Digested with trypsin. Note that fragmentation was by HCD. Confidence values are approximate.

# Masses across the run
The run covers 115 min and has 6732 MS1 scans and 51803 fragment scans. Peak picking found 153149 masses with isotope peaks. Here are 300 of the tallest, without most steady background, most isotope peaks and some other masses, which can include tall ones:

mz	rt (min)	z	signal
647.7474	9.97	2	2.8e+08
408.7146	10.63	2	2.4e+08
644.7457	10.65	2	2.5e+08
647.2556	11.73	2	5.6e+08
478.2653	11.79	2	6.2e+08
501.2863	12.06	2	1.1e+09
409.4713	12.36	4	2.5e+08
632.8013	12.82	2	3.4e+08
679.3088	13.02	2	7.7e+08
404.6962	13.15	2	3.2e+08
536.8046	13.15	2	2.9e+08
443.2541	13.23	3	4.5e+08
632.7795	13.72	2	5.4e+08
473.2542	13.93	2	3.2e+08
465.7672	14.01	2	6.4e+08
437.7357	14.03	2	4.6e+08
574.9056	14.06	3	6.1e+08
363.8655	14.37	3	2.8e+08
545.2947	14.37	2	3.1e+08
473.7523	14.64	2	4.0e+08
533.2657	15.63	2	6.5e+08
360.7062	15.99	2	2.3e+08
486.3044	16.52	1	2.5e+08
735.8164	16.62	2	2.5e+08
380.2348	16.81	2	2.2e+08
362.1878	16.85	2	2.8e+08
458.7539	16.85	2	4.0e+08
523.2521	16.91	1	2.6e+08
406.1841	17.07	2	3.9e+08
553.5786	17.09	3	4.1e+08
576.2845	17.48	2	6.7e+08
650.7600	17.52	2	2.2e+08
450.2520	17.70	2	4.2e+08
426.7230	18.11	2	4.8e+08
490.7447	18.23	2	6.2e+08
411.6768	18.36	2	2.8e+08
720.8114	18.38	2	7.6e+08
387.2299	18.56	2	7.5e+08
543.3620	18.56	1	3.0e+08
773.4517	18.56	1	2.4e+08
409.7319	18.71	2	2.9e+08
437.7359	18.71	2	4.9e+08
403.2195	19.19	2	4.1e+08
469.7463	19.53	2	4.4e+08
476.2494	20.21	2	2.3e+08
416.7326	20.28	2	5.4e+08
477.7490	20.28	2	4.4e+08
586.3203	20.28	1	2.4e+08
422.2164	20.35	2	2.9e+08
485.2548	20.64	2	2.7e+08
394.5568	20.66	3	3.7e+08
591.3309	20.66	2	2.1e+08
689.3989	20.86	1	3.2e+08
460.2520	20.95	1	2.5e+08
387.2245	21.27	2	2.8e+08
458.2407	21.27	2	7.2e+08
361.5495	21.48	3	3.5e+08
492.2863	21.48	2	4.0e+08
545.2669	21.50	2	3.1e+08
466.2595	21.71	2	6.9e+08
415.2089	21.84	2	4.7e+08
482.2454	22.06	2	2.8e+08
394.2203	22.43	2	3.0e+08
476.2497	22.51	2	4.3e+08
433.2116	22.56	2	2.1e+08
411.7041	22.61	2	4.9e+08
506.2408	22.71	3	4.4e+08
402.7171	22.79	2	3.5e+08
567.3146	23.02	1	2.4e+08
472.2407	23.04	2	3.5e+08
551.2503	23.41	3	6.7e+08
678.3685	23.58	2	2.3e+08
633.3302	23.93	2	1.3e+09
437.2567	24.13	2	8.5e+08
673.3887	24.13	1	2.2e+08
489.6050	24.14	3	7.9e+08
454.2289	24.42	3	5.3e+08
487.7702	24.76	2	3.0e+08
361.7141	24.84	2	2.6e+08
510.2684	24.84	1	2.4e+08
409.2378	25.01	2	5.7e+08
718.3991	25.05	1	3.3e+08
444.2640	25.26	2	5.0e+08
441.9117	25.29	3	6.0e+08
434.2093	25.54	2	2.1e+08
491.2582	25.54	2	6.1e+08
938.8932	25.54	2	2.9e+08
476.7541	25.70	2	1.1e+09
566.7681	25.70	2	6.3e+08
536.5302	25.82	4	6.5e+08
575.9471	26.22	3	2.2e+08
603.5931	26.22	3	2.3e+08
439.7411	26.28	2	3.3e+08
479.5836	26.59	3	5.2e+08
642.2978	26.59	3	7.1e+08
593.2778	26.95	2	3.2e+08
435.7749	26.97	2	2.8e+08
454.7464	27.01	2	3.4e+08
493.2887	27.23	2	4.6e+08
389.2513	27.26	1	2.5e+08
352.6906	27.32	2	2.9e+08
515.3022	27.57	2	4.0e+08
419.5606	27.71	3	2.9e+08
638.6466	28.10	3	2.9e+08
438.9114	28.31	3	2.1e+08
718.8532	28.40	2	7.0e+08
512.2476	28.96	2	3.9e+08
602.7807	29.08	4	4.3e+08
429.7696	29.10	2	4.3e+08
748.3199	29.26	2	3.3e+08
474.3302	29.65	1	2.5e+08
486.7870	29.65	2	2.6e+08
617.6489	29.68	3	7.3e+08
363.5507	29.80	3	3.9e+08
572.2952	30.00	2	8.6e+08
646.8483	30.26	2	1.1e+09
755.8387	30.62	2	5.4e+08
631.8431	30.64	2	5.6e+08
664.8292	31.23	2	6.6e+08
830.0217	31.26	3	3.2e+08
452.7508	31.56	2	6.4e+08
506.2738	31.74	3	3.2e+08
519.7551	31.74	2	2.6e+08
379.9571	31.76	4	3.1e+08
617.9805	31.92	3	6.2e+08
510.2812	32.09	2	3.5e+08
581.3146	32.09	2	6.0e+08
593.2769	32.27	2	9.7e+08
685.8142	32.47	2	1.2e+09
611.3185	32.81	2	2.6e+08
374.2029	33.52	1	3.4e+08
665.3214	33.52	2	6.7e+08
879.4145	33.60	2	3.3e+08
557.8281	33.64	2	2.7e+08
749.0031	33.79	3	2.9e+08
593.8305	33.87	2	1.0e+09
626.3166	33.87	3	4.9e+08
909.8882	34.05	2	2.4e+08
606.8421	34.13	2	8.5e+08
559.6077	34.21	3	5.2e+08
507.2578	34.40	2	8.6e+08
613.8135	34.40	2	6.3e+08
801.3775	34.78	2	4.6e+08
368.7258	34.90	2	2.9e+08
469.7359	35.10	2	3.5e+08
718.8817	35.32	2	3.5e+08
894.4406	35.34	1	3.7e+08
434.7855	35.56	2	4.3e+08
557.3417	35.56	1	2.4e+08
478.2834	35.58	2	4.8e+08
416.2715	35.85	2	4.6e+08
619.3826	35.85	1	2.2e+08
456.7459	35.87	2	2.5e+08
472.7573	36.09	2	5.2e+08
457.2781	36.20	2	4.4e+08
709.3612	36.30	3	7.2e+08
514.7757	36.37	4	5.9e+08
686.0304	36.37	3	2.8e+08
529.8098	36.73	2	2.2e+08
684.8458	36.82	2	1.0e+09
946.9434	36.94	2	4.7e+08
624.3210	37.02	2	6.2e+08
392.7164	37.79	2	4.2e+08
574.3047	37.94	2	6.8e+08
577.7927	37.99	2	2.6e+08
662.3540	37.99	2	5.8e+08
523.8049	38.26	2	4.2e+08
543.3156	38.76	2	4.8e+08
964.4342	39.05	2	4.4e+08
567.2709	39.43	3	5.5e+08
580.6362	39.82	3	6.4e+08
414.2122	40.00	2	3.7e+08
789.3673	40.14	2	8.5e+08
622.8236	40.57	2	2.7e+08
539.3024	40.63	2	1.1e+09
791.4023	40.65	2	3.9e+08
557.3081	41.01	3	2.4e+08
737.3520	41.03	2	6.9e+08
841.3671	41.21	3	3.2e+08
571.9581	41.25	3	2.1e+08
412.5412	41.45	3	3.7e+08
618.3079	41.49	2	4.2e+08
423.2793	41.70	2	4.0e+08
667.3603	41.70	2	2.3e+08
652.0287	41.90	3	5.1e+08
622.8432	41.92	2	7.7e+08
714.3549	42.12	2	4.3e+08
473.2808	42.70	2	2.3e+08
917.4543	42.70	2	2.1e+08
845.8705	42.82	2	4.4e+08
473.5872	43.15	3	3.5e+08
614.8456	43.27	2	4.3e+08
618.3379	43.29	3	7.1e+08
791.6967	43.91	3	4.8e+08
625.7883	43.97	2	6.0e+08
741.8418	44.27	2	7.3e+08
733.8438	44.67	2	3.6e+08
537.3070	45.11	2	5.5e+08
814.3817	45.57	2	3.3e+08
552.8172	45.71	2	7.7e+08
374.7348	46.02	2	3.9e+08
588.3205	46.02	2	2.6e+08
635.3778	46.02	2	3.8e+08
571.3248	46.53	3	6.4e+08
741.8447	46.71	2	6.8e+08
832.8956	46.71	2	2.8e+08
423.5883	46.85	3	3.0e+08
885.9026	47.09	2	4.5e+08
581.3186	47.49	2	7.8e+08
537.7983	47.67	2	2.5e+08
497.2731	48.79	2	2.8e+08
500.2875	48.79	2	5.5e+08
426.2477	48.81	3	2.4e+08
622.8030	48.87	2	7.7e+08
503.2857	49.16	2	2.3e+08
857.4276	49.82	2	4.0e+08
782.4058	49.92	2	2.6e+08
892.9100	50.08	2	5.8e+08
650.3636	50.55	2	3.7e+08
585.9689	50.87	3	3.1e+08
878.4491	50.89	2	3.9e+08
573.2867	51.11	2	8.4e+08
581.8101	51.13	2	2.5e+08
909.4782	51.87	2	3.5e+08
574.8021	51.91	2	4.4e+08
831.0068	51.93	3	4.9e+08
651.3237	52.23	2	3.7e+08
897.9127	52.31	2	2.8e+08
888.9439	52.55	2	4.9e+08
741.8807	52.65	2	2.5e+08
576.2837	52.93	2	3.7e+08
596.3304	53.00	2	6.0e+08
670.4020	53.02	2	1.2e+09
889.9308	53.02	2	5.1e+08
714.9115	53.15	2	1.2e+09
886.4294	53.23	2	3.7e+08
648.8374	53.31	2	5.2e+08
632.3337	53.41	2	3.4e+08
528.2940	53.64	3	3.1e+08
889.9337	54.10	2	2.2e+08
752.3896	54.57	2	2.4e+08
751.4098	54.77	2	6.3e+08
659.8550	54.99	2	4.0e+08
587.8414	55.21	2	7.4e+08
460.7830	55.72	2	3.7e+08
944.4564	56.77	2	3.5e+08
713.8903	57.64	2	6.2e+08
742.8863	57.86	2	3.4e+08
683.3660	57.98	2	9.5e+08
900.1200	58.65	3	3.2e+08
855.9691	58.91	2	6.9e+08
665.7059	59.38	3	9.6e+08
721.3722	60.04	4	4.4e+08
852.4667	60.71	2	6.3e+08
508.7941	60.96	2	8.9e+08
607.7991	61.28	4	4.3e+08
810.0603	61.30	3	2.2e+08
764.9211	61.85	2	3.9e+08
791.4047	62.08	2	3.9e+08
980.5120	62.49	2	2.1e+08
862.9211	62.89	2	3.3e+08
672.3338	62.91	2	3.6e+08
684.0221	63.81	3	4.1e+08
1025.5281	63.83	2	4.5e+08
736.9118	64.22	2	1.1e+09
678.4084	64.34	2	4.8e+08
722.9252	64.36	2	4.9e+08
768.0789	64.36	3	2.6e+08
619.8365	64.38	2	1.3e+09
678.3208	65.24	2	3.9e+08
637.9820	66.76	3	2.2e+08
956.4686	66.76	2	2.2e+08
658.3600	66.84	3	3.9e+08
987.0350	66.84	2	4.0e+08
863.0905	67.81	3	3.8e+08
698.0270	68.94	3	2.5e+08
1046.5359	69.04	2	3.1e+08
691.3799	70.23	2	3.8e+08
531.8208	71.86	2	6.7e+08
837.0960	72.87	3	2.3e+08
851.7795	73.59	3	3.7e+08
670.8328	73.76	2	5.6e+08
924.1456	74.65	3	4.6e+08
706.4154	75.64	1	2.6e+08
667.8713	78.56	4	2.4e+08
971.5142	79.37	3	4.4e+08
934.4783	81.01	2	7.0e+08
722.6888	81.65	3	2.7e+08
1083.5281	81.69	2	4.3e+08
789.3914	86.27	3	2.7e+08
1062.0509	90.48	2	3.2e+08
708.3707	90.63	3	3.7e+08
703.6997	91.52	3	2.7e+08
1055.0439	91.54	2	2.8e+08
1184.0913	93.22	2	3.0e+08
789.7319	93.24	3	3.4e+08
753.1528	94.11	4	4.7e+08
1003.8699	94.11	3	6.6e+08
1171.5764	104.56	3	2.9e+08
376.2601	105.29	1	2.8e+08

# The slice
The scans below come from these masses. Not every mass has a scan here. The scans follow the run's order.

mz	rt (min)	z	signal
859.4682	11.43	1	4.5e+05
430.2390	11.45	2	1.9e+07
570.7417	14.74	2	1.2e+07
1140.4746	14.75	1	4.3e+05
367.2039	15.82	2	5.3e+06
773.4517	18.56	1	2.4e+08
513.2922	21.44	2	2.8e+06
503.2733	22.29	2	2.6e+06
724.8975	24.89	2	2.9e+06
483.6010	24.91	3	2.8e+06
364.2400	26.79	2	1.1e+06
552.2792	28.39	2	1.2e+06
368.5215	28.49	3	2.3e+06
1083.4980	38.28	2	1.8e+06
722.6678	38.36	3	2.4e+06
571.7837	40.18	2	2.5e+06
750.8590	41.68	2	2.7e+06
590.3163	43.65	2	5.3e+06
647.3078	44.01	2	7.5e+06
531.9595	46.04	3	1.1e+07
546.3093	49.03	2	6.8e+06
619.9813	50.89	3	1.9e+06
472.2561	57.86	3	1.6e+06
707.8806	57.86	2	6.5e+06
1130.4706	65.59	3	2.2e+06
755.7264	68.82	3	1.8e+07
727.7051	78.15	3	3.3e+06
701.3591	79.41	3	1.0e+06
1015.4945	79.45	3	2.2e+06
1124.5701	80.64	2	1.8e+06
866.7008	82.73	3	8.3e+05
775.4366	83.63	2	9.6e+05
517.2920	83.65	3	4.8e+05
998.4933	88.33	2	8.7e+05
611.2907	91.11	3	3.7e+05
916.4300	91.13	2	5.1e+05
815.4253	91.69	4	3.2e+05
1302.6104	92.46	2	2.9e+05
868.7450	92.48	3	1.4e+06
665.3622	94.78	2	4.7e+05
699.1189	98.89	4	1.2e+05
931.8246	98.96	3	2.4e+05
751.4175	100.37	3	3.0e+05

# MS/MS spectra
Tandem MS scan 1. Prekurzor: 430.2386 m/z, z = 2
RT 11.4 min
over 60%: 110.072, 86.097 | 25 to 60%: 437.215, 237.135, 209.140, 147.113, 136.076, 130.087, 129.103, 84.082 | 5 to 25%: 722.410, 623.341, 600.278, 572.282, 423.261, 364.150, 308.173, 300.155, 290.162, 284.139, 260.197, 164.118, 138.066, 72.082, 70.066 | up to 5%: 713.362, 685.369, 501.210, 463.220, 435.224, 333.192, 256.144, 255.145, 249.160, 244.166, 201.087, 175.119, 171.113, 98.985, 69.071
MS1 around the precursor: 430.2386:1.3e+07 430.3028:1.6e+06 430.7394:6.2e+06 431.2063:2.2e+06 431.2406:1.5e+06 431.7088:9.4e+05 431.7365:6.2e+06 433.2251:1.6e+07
Suggested sequence: HVAEYIK
Estimated confidence: very high, 99%
Alternatives: none
Ions assigned: V immonium = 72.082; K-17 immonium = 84.082; L/I immonium = 86.097; H immonium = 110.072; y1-18 = 129.103; y1-17 = 130.087; Y immonium = 136.076; y1 = 147.113; internal-VA = 171.113; internal-AE = 201.087; a2 = 209.140; b2 = 237.135; y2 = 260.197; b3-18 = 290.162; internal-VAE = 300.155; b3 = 308.173; internal-AEY = 364.150; y3 = 423.261; b4 = 437.215; internal-VAEY = 463.220; a5 = 572.282; b5 = 600.278; y5 = 623.341; a6 = 685.369; b6 = 713.362; y6 = 722.410

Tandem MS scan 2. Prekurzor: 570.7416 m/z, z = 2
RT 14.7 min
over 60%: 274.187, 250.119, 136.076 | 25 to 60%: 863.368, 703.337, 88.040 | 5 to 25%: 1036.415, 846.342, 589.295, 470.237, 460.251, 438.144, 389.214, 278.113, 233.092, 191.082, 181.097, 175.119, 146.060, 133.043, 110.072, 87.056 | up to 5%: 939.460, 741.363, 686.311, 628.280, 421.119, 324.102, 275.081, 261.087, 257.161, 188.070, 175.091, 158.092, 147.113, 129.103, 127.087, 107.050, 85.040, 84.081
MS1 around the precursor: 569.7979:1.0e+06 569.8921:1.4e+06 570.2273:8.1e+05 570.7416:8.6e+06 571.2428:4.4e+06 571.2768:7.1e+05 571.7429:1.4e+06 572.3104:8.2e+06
Suggested sequence: NYC(+57.02)NEADVR
Estimated confidence: very high, 99%
Alternatives: none
Ions assigned: a1 = 87.056; D immonium = 88.040; C(cam) immonium = 133.043; Y immonium = 136.076; y1-17 = 158.092; y1 = 175.119; a2 = 250.119; y2-17 = 257.161; b2-17 = 261.087; y2 = 274.187; internal-C(+57.02)N = 275.081; b2 = 278.113; internal-YC(+57.02) = 324.102; y3 = 389.214; b3-17 = 421.119; b3 = 438.144; y4 = 460.251; y5 = 589.295; y6-17 = 686.311; y6 = 703.337; y7-17 = 846.342; y7 = 863.368

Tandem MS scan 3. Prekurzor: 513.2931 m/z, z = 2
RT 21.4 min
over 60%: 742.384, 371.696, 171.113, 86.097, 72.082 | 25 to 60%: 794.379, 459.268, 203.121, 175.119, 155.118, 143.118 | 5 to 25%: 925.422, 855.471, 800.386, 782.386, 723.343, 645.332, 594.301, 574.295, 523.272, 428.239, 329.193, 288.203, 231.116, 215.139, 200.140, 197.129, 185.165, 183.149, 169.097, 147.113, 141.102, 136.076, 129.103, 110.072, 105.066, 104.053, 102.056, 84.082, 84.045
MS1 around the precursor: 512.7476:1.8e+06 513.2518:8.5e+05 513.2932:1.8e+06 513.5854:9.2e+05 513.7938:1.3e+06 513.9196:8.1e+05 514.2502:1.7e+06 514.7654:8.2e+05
Suggested sequence: AVLPADGVQR
Estimated confidence: very high, 99%
Alternatives: none
Ions assigned: V immonium = 72.082; Q-17 immonium = 84.045; L/I immonium = 86.097; internal-PA-28 = 141.102; a2 = 143.118; internal-PA = 169.097; b2 = 171.113; y1 = 175.119; y7^2+ = 371.696; y8^2+ = 428.239; y4 = 459.268; y5 = 574.295; y6 = 645.332; y7 = 742.384; y8 = 855.471

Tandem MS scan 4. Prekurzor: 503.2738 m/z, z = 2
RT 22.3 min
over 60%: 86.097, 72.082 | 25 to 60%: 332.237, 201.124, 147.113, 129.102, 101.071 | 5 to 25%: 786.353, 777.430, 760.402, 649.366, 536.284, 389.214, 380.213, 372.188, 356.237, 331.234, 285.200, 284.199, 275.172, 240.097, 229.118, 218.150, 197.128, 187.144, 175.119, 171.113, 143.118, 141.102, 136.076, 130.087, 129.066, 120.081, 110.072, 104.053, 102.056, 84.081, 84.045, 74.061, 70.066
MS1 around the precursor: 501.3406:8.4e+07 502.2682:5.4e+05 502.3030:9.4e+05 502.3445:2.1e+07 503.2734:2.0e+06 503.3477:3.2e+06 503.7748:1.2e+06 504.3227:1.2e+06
Suggested sequence: VEQIFNQK
Estimated confidence: very high, 99%
Alternatives: none
Ions assigned: V immonium = 72.082; E-18 immonium = 84.045; K-17 immonium = 84.081; L/I immonium = 86.097; Q immonium = 101.071; E immonium = 102.056; F immonium = 120.081; y1-18 = 129.102; y1-17 = 130.087; y1 = 147.113; a2 = 201.124; b2 = 229.118; y2 = 275.172; y3-17 = 372.188; y3 = 389.214; y4 = 536.284; y5 = 649.366; y6-17 = 760.402; y6 = 777.430

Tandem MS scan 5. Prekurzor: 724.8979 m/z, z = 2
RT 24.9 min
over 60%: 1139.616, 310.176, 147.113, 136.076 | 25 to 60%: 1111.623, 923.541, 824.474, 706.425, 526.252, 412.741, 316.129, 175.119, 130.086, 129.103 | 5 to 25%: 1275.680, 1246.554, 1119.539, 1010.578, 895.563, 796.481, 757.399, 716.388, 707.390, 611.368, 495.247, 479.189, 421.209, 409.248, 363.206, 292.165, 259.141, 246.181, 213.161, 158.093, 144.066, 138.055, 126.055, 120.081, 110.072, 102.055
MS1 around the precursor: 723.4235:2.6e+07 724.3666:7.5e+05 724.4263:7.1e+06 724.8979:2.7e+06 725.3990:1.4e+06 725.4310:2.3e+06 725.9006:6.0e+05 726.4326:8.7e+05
Suggested sequence: RLNQVNVVSEYK
Estimated confidence: very high, 99%
Alternatives: none
Ions assigned: E immonium = 102.055; y1-18 = 129.103; y1-17 = 130.086; Y immonium = 136.076; y1 = 147.113; y2-18 = 292.165; y2 = 310.176; b6^2+ = 363.206; b7^2+ = 412.741; y3-18 = 421.209; y4 = 526.252; b5 = 611.368; b6-18 = 707.390; precursor-17^2+ = 716.388; a7 = 796.481; b7 = 824.474; b8 = 923.541; b9 = 1010.578; a10 = 1111.623; b10 = 1139.616

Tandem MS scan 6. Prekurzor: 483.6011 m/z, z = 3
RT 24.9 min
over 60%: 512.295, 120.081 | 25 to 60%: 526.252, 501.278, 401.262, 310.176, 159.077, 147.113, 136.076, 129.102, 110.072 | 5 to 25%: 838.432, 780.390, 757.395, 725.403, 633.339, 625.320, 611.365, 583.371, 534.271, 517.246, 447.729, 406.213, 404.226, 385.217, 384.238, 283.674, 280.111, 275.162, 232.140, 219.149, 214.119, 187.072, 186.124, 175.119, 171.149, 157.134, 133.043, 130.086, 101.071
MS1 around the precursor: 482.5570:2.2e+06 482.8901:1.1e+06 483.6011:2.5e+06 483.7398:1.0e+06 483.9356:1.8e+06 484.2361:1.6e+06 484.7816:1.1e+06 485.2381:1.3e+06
The same neutral mass as scan 5, in a different charge state and at about the same time. Shared peaks include that scan's b5, y1, y2 and y4.
Suggested sequence: RLNQVNVVSEYK
Estimated confidence: very high, 99%
Alternatives: none
Ions assigned: Q immonium = 101.071; y1-18 = 129.102; y1-17 = 130.086; Y immonium = 136.076; y1 = 147.113; y2 = 310.176; b3 = 384.238; b7-17^2+ = 404.226; b4 = 512.295; y4 = 526.252; a5 = 583.371; b5 = 611.365; y5 = 625.320; b6 = 725.403; y7 = 838.432

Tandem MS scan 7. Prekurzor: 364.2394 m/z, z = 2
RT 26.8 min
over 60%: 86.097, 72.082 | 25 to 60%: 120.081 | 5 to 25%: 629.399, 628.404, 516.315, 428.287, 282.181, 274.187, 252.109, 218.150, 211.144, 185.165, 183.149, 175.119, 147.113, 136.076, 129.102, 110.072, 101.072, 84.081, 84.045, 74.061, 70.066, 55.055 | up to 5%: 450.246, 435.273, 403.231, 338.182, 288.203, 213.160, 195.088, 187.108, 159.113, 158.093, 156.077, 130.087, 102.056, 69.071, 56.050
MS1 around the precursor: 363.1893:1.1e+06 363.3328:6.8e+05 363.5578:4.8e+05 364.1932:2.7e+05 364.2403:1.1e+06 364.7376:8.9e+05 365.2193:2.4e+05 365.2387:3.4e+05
Suggested sequence: VSIPLAK
Estimated confidence: high, 95%
Alternatives: none
Ions assigned: P immonium = 70.066; V immonium = 72.082; K-17 immonium = 84.081; L/I immonium = 86.097; y1-18 = 129.102; y1-17 = 130.087; y1 = 147.113; a2 = 159.113; internal-IP-28 = 183.149; b2 = 187.108; internal-IP = 211.144; y2 = 218.150; b3-18 = 282.181; y4 = 428.287; y6 = 628.404

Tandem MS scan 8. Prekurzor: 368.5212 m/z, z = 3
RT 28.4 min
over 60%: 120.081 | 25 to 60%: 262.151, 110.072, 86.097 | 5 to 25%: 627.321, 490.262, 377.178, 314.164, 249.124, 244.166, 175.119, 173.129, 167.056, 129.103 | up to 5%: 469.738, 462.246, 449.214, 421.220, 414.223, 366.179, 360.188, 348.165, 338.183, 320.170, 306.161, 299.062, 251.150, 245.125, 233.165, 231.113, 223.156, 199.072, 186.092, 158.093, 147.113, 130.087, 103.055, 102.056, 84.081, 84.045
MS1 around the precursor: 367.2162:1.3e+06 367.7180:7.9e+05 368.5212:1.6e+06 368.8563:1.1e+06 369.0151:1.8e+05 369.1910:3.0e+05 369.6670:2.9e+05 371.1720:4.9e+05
Suggested sequence: FESLHLDSR
Estimated confidence: very high, 99%
Alternatives: none
Ions assigned: E-18 immonium = 84.045; L/I immonium = 86.097; E immonium = 102.056; H immonium = 110.072; F immonium = 120.081; y1-17 = 158.093; y1 = 175.119; internal-LH-28 = 223.156; y2-17 = 245.125; a2 = 249.124; internal-LH = 251.150; y2 = 262.151; y5^2+ = 314.164; internal-SLH-18 = 320.170; internal-SLH = 338.183; internal-HLD = 366.179; y3 = 377.178; y7^2+ = 414.223; y8-18^2+ = 469.738; y4 = 490.262; y5 = 627.321

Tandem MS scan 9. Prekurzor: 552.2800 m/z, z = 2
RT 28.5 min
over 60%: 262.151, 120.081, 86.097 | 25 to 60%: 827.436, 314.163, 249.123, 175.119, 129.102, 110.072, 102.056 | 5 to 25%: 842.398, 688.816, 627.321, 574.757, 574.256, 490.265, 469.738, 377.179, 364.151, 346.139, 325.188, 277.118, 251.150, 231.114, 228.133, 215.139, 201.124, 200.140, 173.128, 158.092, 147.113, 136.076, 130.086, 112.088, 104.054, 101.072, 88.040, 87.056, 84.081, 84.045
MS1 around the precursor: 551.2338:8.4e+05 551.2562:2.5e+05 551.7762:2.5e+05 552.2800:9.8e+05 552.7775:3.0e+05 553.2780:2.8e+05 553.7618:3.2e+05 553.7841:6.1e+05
Same neutral mass as scan 8, in a different charge state and at about the same time. The peaks in common include scan 8's y1, y2, y3, y4, y5 and y5^2+.
Suggested sequence: FESLHLDSR
Estimated confidence: very high, 99%
Alternatives: none
Ions assigned: E-18 immonium = 84.045; L/I immonium = 86.097; D immonium = 88.040; E immonium = 102.056; H immonium = 110.072; R-17 immonium = 112.088; F immonium = 120.081; y1-17 = 158.092; internal-SL-28 = 173.128; y1 = 175.119; internal-SL = 201.124; a2 = 249.123; internal-LH = 251.150; y2 = 262.151; b2 = 277.118; y5^2+ = 314.163; b3-18 = 346.139; b3 = 364.151; y3 = 377.179; y8-18^2+ = 469.738; y4 = 490.265; y5 = 627.321; y7 = 827.436; b7 = 842.398

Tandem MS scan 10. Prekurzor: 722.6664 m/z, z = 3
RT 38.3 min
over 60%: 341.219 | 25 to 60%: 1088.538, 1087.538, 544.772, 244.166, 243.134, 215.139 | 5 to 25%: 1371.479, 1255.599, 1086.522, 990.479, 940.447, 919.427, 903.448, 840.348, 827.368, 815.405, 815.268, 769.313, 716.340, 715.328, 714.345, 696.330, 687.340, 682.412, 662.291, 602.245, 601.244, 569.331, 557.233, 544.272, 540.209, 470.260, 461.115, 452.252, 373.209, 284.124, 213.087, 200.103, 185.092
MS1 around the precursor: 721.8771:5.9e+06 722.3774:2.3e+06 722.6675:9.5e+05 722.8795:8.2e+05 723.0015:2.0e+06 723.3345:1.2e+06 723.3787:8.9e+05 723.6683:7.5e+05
Suggested sequence: AQEGGNPDAADDDDIIVEPPK
Estimated confidence: very high, 99%
Alternatives: none
Ions assigned: b2 = 200.103; y2 = 244.166; internal-PDA = 284.124; y3 = 341.219; y4-18 = 452.252; internal-DDDD = 461.115; y4 = 470.260; b6-17 = 540.209; b6 = 557.233; y5 = 569.331; y6 = 682.412; b8 = 769.313; b9 = 840.348; y18^2+ = 919.427; y11 = 1255.599; b14 = 1371.479

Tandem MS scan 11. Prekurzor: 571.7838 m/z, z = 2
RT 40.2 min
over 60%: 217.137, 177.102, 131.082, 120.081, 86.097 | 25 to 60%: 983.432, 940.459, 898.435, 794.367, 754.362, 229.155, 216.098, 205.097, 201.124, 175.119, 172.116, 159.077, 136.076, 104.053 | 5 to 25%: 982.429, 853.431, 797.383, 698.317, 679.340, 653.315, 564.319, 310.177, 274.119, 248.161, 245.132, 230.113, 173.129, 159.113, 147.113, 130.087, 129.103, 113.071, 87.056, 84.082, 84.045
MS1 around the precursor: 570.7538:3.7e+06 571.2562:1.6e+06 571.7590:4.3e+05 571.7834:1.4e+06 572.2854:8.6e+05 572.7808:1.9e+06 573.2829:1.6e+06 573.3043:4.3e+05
Suggested sequence: MLTVCGEVYK
Estimated confidence: high, 85%
Alternatives: none
Ions assigned: E-18 immonium = 84.045; K-17 immonium = 84.082; L/I immonium = 86.097; M immonium = 104.053; y1-18 = 129.103; y1-17 = 130.087; Y immonium = 136.076; y1 = 147.113; a2 = 217.137; b2 = 245.132; y2 = 310.177; y6 = 698.317; y7 = 797.383; y8 = 898.435

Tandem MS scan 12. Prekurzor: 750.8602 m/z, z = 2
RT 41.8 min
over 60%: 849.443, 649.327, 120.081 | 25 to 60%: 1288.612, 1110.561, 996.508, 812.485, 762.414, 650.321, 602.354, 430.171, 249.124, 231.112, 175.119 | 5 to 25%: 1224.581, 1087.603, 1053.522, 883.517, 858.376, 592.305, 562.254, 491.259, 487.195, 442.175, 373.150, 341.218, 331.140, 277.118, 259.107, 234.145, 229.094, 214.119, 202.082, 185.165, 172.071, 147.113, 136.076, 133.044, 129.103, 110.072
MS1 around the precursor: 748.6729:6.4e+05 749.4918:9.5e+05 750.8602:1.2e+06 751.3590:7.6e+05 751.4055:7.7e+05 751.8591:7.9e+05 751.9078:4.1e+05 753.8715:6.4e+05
Suggested sequence: EFNGGFSLGTGSATR
Estimated confidence: very high, 99%
Alternatives: none
Ions assigned: F immonium = 120.081; internal-NG = 172.071; y1 = 175.119; internal-NGG = 229.094; a2 = 249.124; b2-18 = 259.107; b2 = 277.118; b3-18 = 373.150; b4-18 = 430.171; b5-18 = 487.195; y5 = 491.259; y6 = 592.305; y7 = 649.327; y8 = 762.414; y9 = 849.443; y10 = 996.508; y11 = 1053.522; y12 = 1110.561; y13 = 1224.581

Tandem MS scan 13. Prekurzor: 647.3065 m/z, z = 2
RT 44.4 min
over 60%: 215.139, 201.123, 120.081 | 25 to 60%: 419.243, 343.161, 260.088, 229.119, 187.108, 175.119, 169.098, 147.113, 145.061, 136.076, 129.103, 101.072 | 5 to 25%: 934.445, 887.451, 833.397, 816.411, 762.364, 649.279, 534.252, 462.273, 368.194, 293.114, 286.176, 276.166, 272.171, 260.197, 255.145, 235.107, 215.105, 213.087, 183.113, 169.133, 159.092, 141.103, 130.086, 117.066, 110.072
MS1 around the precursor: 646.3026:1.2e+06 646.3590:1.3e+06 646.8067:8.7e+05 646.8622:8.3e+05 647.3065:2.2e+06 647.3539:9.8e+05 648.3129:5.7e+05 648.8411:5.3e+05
Suggested sequence: SGDFATYEYLK
Estimated confidence: very high, 99%
Alternatives: none
Ions assigned: a2 = 117.066; F immonium = 120.081; y1-18 = 129.103; y1-17 = 130.086; Y immonium = 136.076; b2 = 145.061; y1 = 147.113; b3 = 260.088; y2 = 260.197; y6 = 816.411; y7 = 887.451

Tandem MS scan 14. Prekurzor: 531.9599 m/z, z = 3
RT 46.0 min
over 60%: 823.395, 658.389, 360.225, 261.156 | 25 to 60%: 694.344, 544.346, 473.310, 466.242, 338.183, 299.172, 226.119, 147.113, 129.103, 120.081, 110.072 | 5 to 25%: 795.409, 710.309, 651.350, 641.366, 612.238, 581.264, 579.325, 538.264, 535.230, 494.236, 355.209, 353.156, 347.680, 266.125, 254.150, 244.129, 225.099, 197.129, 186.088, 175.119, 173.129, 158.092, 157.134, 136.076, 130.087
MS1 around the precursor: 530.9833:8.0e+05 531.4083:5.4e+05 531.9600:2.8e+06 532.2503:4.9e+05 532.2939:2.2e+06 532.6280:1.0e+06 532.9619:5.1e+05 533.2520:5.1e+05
Suggested sequence: LSHQLDEINALVNK
Estimated confidence: very high, 99%
Alternatives: none
Ions assigned: H immonium = 110.072; y1-18 = 129.103; y1-17 = 130.087; y1 = 147.113; internal-NA-28 = 158.092; a2 = 173.129; internal-NA = 186.088; internal-SH = 225.099; y2-17 = 244.129; y2 = 261.156; internal-HQ = 266.125; internal-INA = 299.172; b3 = 338.183; b6^2+ = 347.680; internal-SHQ = 353.156; y3 = 360.225; b4 = 466.242; y4 = 473.310; internal-HQLD = 494.236; y5 = 544.346; b5 = 579.325; y6-17 = 641.366; y6 = 658.389; b7 = 823.395

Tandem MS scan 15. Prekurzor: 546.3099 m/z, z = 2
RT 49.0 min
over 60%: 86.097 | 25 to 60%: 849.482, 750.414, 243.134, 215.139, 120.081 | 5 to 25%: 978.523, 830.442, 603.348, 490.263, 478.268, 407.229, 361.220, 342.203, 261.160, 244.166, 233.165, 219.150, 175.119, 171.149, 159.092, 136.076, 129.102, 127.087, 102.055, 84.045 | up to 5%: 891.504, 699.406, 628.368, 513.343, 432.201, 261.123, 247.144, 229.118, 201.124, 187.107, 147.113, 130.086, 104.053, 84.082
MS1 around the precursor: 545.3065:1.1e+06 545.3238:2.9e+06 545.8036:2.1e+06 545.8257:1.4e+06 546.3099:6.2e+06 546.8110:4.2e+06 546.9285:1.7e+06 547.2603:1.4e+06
Suggested sequence: IEVFLESVR
Estimated confidence: very high, 99%
Alternatives: none
Ions assigned: E-18 immonium = 84.045; L/I immonium = 86.097; E immonium = 102.055; F immonium = 120.081; y1 = 175.119; internal-SV = 187.107; internal-EV-28 = 201.124; a2 = 215.139; internal-VF-28 = 219.150; internal-EV = 229.118; internal-FL-28 = 233.165; b2 = 243.134; internal-VF = 247.144; internal-FL = 261.160; b3 = 342.203; y3 = 361.220; y4 = 490.263; y5 = 603.348; y6 = 750.414; y7 = 849.482; y8 = 978.523

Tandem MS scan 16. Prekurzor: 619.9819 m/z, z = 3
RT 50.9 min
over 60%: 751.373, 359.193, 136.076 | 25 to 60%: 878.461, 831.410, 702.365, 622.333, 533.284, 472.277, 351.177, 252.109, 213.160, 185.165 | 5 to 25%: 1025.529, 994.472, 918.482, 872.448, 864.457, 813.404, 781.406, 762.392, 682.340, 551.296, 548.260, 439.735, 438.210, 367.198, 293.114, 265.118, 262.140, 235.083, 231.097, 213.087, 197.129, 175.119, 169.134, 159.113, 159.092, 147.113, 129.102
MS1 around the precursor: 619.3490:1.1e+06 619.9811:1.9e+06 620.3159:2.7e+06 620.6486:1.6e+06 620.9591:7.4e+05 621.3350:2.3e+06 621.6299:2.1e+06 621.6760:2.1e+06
Suggested sequence: NHVSIAELYETELPDK
Estimated confidence: very high, 99%
Alternatives: none
Ions assigned: y1-18 = 129.102; Y immonium = 136.076; y1 = 147.113; internal-PD = 213.087; internal-ET = 231.097; b2-17 = 235.083; b2 = 252.109; y2 = 262.140; internal-YE-28 = 265.118; internal-YE = 293.114; b3 = 351.177; y3 = 359.193; b4 = 438.210; y4 = 472.277; b5-18 = 533.284; b5 = 551.296; b6 = 622.333; y6 = 702.365; b7 = 751.373; y7-18 = 813.404; y7 = 831.410; b8 = 864.457; y15^2+ = 872.448; y8 = 994.472

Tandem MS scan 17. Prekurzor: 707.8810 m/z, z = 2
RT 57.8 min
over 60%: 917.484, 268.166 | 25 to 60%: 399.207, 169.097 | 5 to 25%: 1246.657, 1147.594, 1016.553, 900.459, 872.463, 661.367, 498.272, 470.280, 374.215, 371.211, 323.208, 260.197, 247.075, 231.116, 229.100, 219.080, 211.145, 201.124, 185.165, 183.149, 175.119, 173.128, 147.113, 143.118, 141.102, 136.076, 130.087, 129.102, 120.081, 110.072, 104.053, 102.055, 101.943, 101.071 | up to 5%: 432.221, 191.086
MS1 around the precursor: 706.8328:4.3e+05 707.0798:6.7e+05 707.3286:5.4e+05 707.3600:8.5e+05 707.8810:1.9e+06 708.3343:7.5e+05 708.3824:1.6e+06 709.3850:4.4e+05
Suggested sequence: PAVMVPLFADQAR
Estimated confidence: very high, 99%
Alternatives: none
Ions assigned: Q immonium = 101.071; M immonium = 104.053; F immonium = 120.081; a2 = 141.102; b2 = 169.097; y1 = 175.119; internal-PL-28 = 183.149; internal-PL = 211.145; internal-VM = 231.116; b3 = 268.166; a4 = 371.211; y3 = 374.215; b4 = 399.207; a5 = 470.280; b5 = 498.272; y8-17 = 900.459; y8 = 917.484; y9 = 1016.553; y10 = 1147.594; y11 = 1246.657

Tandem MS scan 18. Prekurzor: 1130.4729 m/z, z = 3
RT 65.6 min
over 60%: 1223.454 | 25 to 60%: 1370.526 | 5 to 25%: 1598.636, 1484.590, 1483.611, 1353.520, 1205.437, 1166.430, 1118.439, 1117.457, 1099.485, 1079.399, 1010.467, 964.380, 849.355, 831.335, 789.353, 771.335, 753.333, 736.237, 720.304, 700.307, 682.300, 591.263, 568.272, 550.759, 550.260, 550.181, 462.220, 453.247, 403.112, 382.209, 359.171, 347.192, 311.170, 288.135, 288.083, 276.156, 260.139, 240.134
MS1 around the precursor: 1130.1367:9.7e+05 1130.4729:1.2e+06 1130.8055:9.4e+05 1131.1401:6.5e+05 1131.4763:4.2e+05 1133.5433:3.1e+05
Suggested sequence: TWASAGGSAPAAAAADGDDFDLFGSDDEEEDAEK with an M+1 precursor
Estimated confidence: high, 90%
Alternatives: none
Ions assigned: internal-APA = 240.134; a2 = 260.139; y2 = 276.156; internal-DGD = 288.083; b2 = 288.135; internal-APAA = 311.170; y3 = 347.192; b3 = 359.171; internal-PAAAA = 382.209; internal-DGDD = 403.112; internal-PAAAAA = 453.247; y4 = 462.220; y5 = 591.263; b8-18 = 700.307; y6 = 720.304; b9-18 = 771.335; b9 = 789.353; y7-18 = 831.335; y7 = 849.355; y8 = 964.380; b12-18 = 1010.467; y9 = 1079.399; y10 = 1166.430; y11-18 = 1205.437; y11 = 1223.454; y12 = 1370.526; y13 = 1483.611; y14 = 1598.636

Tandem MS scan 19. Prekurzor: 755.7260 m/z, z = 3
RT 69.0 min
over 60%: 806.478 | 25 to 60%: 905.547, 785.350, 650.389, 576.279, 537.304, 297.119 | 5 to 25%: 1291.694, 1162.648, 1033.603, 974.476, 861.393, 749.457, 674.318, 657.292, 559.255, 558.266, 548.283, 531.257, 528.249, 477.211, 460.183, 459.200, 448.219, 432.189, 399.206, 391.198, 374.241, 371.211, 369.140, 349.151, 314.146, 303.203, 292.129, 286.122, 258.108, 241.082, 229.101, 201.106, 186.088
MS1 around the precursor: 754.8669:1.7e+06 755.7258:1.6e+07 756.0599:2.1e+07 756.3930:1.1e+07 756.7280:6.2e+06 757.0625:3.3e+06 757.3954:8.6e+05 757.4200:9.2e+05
Suggested sequence: QGQYVPMGIEEQVGVIYAGVK
Estimated confidence: very high, 99%
Alternatives: none
Ions assigned: b2 = 186.088; internal-PM-28 = 201.106; internal-PM = 229.101; internal-EQ = 258.108; internal-PMG = 286.122; internal-QY = 292.129; b3-17 = 297.119; y3 = 303.203; b3 = 314.146; internal-GQY = 349.151; y4 = 374.241; internal-QYV = 391.198; internal-PMGI = 399.206; internal-GQYV = 448.219; b4-18 = 459.200; b4-17 = 460.183; b4 = 477.211; internal-PMGIE = 528.249; y5 = 537.304; a5 = 548.283; b5-18 = 558.266; b5-17 = 559.255; b5 = 576.279; y6 = 650.389; internal-PMGIEE = 657.292; y7 = 749.457; y8 = 806.478; b8 = 861.393; y9 = 905.547; b9 = 974.476; y10 = 1033.603; y11 = 1162.648; y12 = 1291.694

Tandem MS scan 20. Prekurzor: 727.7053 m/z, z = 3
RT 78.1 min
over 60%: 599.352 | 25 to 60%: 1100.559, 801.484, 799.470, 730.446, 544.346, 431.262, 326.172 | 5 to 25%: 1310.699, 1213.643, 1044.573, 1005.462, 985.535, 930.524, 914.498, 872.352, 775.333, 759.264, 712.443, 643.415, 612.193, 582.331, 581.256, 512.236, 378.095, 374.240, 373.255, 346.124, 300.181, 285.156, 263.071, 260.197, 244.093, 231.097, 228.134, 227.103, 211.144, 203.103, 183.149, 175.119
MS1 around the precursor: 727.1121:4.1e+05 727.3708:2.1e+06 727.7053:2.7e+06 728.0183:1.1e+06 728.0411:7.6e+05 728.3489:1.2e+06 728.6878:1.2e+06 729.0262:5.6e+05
Suggested sequence: unidentified
Some peaks fit a peptide that may have been co-isolated: DM(+15.99)DYAFLPIDADSIPEVVR, charge 3, m/z 728.02; its peaks: y1 = 175.119; b2 = 263.071; y3 = 373.255; b3 = 378.095; y5 = 599.352; b5 = 612.193; b6 = 759.264; y7 = 799.470; b7 = 872.352; y8 = 914.498; y9 = 985.535; y10 = 1100.559; y11 = 1213.643; y12 = 1310.699

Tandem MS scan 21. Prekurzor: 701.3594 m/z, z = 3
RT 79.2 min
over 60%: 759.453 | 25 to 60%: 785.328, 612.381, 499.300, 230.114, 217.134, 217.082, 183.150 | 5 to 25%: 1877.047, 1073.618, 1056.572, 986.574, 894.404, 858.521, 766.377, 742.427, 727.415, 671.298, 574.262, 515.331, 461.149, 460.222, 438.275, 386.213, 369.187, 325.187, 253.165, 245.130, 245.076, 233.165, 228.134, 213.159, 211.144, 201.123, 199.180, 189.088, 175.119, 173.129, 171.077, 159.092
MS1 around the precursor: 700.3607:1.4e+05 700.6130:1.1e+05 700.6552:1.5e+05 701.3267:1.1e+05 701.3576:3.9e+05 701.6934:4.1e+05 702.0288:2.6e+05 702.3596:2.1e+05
Suggested sequence: TDEDPINPFSQVFILRPN
Estimated confidence: very high, 99%
Alternatives: none
Ions assigned: internal-PI-28 = 183.150; a2 = 189.088; internal-PI = 211.144; b2 = 217.082; internal-PF-28 = 217.134; internal-IN = 228.134; y2 = 230.114; internal-DE = 245.076; internal-PF = 245.130; internal-PIN = 325.187; y3-17 = 369.187; y3 = 386.213; internal-PFSQ = 460.222; b4 = 461.149; y4 = 499.300; y5 = 612.381; b6 = 671.298; y6-17 = 742.427; y6 = 759.453; b7 = 785.328; y7 = 858.521; y8 = 986.574; y9-17 = 1056.572; y9 = 1073.618

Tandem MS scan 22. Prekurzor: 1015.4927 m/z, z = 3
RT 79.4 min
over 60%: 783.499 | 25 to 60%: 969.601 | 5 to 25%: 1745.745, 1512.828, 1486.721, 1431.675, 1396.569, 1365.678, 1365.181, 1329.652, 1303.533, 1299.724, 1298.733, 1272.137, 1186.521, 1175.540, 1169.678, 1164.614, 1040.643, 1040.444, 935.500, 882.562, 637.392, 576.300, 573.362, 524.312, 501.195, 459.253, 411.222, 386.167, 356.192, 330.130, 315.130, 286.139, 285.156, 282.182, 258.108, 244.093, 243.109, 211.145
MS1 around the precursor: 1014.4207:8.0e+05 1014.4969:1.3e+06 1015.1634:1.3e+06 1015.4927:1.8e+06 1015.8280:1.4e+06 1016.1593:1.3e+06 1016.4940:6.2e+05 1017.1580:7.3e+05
Suggested sequence: AGGEADSEDEADRIDTIEEASVPLAELLK with an M+1 precursor
Estimated confidence: high, 90%
Alternatives: none
Ions assigned: internal-PL = 211.145; internal-GGE = 244.093; internal-GEA = 258.108; internal-PLA = 282.182; b4 = 315.130; internal-EEA = 330.130; b5 = 386.167; internal-PLAE = 411.222; b6 = 501.195; internal-PLAEL = 524.312; y5 = 573.362; internal-PLAELL = 637.392; y7 = 783.499; y8 = 882.562; y9 = 969.601; y10 = 1040.643; y11 = 1169.678; y23^2+ = 1272.137; y12 = 1298.733; y24^2+ = 1329.652; y25^2+ = 1365.181; y25^2+ iso1 = 1365.678; y28^2+ = 1486.721; b17 = 1745.745

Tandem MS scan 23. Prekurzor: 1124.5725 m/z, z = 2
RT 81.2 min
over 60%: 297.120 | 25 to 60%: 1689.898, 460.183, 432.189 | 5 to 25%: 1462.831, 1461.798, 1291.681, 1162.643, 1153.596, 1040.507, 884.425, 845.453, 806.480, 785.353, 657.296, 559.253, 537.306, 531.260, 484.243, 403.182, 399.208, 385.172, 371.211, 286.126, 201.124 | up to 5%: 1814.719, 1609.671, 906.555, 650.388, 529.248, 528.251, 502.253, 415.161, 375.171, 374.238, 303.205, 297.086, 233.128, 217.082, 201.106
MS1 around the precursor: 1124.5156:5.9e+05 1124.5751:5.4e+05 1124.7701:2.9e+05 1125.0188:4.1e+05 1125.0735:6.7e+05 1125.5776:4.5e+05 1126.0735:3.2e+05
Compared with scan 19, this peptide measures about 17.03 Da lighter. The peaks in common include scan 19's y3, y4, y5, y6, y8, y11 and y12. Shifted by that mass: scan 19's b3 to 297.120, b4 to 460.183, b5 to 559.253.
Suggested sequence: (-17.03)-QGQYVPMGIEEQVGVIYAGVK
Estimated confidence: very high, 99%
Alternatives: none
Ions assigned: b3 = 297.120; y3 = 303.205; y4 = 374.238; internal-PMGI = 399.208; a4 = 432.189; b4 = 460.183; internal-PMGIE = 528.251; a5 = 531.260; y5 = 537.306; b5 = 559.253; y6 = 650.388; internal-PMGIEE = 657.296; y8 = 806.480; y16^2+ = 845.453; y11 = 1162.643; y12 = 1291.681; y14 = 1461.798; y16 = 1689.898

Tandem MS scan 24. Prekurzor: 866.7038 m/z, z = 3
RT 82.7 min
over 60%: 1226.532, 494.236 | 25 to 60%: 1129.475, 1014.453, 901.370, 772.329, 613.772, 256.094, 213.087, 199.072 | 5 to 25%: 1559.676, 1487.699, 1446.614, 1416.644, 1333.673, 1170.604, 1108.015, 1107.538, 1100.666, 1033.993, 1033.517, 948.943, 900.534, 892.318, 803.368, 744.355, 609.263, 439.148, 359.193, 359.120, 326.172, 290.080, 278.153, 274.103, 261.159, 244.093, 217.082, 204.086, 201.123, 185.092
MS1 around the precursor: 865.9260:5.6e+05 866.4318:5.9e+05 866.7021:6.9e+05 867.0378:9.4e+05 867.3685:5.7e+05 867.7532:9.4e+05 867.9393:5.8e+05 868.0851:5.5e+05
Suggested sequence: NEDLEC(+57.02)MFLGYPDLEYDGFDR
Estimated confidence: very high, 99%
Alternatives: none
Ions assigned: internal-PD-28 = 185.092; internal-PD = 213.087; b2 = 244.093; internal-FL = 261.159; internal-EC(+57.02) = 290.080; internal-PDL = 326.172; b3 = 359.120; internal-C(+57.02)MF = 439.148; y4 = 494.236; y5 = 609.263; y10^2+ = 613.772; y6 = 772.329; b7 = 892.318; y7 = 901.370; y8 = 1014.453; y9 = 1129.475; y10 = 1226.532; y12 = 1446.614

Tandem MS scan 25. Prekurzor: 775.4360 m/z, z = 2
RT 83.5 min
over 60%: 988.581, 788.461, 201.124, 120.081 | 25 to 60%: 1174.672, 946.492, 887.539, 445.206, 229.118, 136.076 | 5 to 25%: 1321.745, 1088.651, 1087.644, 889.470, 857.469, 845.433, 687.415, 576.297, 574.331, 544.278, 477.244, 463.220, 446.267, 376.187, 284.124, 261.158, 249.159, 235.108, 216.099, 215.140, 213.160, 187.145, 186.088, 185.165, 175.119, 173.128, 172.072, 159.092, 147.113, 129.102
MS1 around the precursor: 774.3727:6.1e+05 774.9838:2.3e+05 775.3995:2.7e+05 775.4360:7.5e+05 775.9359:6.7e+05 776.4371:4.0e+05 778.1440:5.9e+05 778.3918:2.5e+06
Suggested sequence: DLFSVTVTLQSLAR
Estimated confidence: very high, 99%
Alternatives: none
Ions assigned: F immonium = 120.081; y1 = 175.119; internal-TL-28 = 187.145; a2 = 201.124; internal-TL = 215.140; internal-QS = 216.099; b2 = 229.118; internal-FS = 235.108; internal-LF = 261.158; b3 = 376.187; b4-18 = 445.206; y4 = 446.267; b4 = 463.220; b5-18 = 544.278; y5 = 574.331; y6 = 687.415; y7 = 788.461; b8-18 = 845.433; y8 = 887.539; y9 = 988.581; y10 = 1087.644; y10 iso1 = 1088.651; y11 = 1174.672; y12 = 1321.745

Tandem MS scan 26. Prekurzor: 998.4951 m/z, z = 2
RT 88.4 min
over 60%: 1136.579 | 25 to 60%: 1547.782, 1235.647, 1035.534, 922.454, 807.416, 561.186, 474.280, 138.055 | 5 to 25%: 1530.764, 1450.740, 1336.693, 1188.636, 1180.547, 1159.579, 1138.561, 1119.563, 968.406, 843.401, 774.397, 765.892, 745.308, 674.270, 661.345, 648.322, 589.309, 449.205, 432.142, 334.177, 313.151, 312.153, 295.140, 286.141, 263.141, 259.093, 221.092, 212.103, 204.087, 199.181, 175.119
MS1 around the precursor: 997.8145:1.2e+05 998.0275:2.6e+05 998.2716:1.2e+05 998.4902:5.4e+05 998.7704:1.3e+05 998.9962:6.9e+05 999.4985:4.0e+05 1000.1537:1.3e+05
Suggested sequence: YGLDPNTVTLDFADIWR
Estimated confidence: very high, 99%
Alternatives: none
Ions assigned: y1 = 175.119; internal-PN = 212.103; b2 = 221.092; internal-GLD = 286.141; internal-PNT-18 = 295.140; internal-PNT = 313.151; b3 = 334.177; b4 = 449.205; y3 = 474.280; y4 = 589.309; y13-17^2+ = 765.892; y13^2+ = 774.397; y6 = 807.416; b8-17 = 843.401; y7 = 922.454; y8 = 1035.534; y9-17 = 1119.563; y9 = 1136.579; y10 = 1235.647; y11 = 1336.693; y12 = 1450.740; y13-17 = 1530.764; y13 = 1547.782

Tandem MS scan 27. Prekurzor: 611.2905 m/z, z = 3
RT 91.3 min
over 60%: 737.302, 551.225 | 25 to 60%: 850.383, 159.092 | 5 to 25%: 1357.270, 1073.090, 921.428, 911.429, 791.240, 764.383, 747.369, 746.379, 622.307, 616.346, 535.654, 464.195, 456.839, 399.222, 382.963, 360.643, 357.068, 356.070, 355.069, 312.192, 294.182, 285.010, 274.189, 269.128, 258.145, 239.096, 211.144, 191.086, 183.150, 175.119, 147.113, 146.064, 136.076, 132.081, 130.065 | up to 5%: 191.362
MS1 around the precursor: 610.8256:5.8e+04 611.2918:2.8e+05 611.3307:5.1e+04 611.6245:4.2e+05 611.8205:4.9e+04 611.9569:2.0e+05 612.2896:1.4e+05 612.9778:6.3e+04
Suggested sequence: MSPLTSFFAIWSC(+57.02)ER
Estimated confidence: high, 90%
Alternatives: none
Ions assigned: W immonium = 159.092; y1 = 175.119; internal-PL-28 = 183.150; a2 = 191.086; internal-PL = 211.144; internal-PLT-18 = 294.182; internal-PLT = 312.192; y5-17^2+ = 360.643; internal-SPLT = 399.222; y3 = 464.195; y4 = 551.225; y5 = 737.302; y6 = 850.383; b8 = 911.429; y7 = 921.428

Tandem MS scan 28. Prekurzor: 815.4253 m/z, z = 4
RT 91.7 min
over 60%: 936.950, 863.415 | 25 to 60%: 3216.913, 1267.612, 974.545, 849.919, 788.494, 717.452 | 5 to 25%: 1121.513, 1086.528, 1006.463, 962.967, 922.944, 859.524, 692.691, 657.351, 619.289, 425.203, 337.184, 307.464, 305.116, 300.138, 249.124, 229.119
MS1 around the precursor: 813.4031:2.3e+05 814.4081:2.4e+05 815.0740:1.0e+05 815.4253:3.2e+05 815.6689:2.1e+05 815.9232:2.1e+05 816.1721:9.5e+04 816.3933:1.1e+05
Suggested sequence: VNLIGEHIDYHDYGVFPMAIDAATTILAAK
Estimated confidence: low, 60%
Alternatives: none
Ions assigned: internal-ID = 229.119; internal-PMA = 300.138; y7 = 717.452; y8 = 788.494; y9 = 859.524; b15^2+ = 863.415; b16^2+ = 936.950; y10 = 974.545

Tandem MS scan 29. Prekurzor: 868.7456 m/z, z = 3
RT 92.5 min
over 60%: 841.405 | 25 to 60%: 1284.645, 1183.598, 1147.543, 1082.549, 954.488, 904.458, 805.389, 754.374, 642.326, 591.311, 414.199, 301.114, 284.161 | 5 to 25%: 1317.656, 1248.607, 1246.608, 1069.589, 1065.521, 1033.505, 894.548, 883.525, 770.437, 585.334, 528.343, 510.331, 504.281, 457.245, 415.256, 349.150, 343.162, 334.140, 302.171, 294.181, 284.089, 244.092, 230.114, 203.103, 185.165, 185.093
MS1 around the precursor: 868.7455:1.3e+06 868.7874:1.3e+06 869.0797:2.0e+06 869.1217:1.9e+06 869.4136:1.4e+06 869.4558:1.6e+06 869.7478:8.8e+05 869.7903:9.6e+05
Suggested sequence: NGELFDDWETLTTQLSYSTLDR
Estimated confidence: high, 90%
Alternatives: none
Ions assigned: internal-TQ = 230.114; b3-17 = 284.089; b3 = 301.114; b4 = 414.199; y4 = 504.281; y5 = 591.311; y6 = 754.374; y7 = 841.405; y8 = 954.488; y9-17 = 1065.521; y9 = 1082.549; y10 = 1183.598; y11 = 1284.645
Probable co-eluting peptide: TTVLLQNIADFAAVNEVYGQYFK, charge 3, m/z 868.79; its peaks: b2 = 203.103; y2 = 294.181; b3 = 302.171; b4 = 415.256; y3 = 457.245; b5 = 528.343; y5 = 642.326; b7 = 770.437; y6 = 805.389; b8 = 883.525; y7 = 904.458; y8 = 1033.505; b10 = 1069.589; y9 = 1147.543; y10 = 1246.608; y11 = 1317.656

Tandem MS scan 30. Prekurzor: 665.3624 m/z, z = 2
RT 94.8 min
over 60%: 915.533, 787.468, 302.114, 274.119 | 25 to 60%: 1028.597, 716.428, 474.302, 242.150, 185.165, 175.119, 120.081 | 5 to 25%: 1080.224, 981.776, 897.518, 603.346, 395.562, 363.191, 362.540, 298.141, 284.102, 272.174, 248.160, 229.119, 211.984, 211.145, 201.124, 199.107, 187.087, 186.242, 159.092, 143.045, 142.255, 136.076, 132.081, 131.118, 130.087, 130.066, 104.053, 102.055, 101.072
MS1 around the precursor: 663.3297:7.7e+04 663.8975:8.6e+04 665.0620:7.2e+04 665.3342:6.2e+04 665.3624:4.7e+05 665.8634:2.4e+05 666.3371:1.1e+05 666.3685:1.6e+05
Suggested sequence: unknown

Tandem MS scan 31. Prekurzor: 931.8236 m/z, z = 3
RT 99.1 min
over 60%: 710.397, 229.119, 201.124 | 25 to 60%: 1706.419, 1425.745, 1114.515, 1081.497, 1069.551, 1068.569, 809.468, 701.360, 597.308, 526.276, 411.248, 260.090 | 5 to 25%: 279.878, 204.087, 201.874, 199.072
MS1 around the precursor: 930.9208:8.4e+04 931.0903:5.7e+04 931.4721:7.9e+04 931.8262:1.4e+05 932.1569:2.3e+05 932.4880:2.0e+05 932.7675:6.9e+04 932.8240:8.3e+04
Suggested sequence: DIMPLFTNPQLVNELC(+57.02)VVIADHVR
Estimated confidence: high, 90%
Alternatives: none
Ions assigned: a2 = 201.124; b2 = 229.119; y3 = 411.248; y4 = 526.276; y5 = 597.308; y6 = 710.397; y7 = 809.468; y9 = 1068.569

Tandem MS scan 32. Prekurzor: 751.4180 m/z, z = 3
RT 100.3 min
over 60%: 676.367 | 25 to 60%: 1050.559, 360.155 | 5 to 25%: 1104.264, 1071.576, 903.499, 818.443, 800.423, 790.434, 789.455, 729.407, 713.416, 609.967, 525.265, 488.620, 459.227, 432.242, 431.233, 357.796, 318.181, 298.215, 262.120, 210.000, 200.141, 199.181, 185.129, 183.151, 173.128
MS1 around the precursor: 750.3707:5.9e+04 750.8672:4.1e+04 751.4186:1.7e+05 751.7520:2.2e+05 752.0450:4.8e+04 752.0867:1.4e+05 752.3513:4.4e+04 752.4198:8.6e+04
Suggested sequence: IALGFTAGSLASIFNIPFDVAK
Estimated confidence: high, 90%
Alternatives: none
Ions assigned: b2 = 185.129; y2-18 = 200.141; internal-FN = 262.120; b3 = 298.215; internal-LGF = 318.181; internal-PFD = 360.155; y4 = 432.242; internal-PFDV = 459.227; y6 = 676.367; y7 = 789.455; b9-18 = 800.423; b9 = 818.443; y8 = 903.499; y9 = 1050.559; b12-18 = 1071.576

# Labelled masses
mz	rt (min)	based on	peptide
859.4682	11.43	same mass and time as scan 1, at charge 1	HVAEYIK
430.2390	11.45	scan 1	HVAEYIK
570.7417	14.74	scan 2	NYC(+57.02)NEADVR
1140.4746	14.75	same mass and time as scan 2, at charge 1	NYC(+57.02)NEADVR
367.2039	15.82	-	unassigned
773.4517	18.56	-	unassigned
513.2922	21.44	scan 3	AVLPADGVQR
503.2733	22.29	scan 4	VEQIFNQK
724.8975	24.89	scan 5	RLNQVNVVSEYK
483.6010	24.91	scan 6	RLNQVNVVSEYK
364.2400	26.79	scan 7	VSIPLAK
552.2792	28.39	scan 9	FESLHLDSR
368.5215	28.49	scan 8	FESLHLDSR
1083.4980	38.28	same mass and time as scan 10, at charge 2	AQEGGNPDAADDDDIIVEPPK
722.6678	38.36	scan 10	AQEGGNPDAADDDDIIVEPPK
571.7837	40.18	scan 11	MLTVCGEVYK
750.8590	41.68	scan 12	EFNGGFSLGTGSATR
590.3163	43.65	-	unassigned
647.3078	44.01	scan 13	SGDFATYEYLK
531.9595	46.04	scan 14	LSHQLDEINALVNK
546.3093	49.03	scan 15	IEVFLESVR
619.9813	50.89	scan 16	NHVSIAELYETELPDK
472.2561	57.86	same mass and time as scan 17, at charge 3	PAVMVPLFADQAR
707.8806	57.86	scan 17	PAVMVPLFADQAR
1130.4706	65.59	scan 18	TWASAGGSAPAAAAADGDDFDLFGSDDEEEDAEK with an M+1 precursor
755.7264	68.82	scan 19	QGQYVPMGIEEQVGVIYAGVK
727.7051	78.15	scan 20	unassigned
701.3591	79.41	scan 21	TDEDPINPFSQVFILRPN
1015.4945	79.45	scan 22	AGGEADSEDEADRIDTIEEASVPLAELLK with an M+1 precursor
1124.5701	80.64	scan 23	(-17.03)-QGQYVPMGIEEQVGVIYAGVK
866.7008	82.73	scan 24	NEDLEC(+57.02)MFLGYPDLEYDGFDR
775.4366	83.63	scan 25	DLFSVTVTLQSLAR
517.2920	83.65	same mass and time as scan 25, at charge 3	DLFSVTVTLQSLAR
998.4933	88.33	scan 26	YGLDPNTVTLDFADIWR
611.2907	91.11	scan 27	MSPLTSFFAIWSC(+57.02)ER
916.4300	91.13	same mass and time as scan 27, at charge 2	MSPLTSFFAIWSC(+57.02)ER
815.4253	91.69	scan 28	VNLIGEHIDYHDYGVFPMAIDAATTILAAK (uncertain)
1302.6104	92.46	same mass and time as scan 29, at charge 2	NGELFDDWETLTTQLSYSTLDR
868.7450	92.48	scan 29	NGELFDDWETLTTQLSYSTLDR
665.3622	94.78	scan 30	unassigned
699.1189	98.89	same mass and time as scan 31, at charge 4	DIMPLFTNPQLVNELC(+57.02)VVIADHVR
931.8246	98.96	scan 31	DIMPLFTNPQLVNELC(+57.02)VVIADHVR
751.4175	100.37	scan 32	IALGFTAGSLASIFNIPFDVAK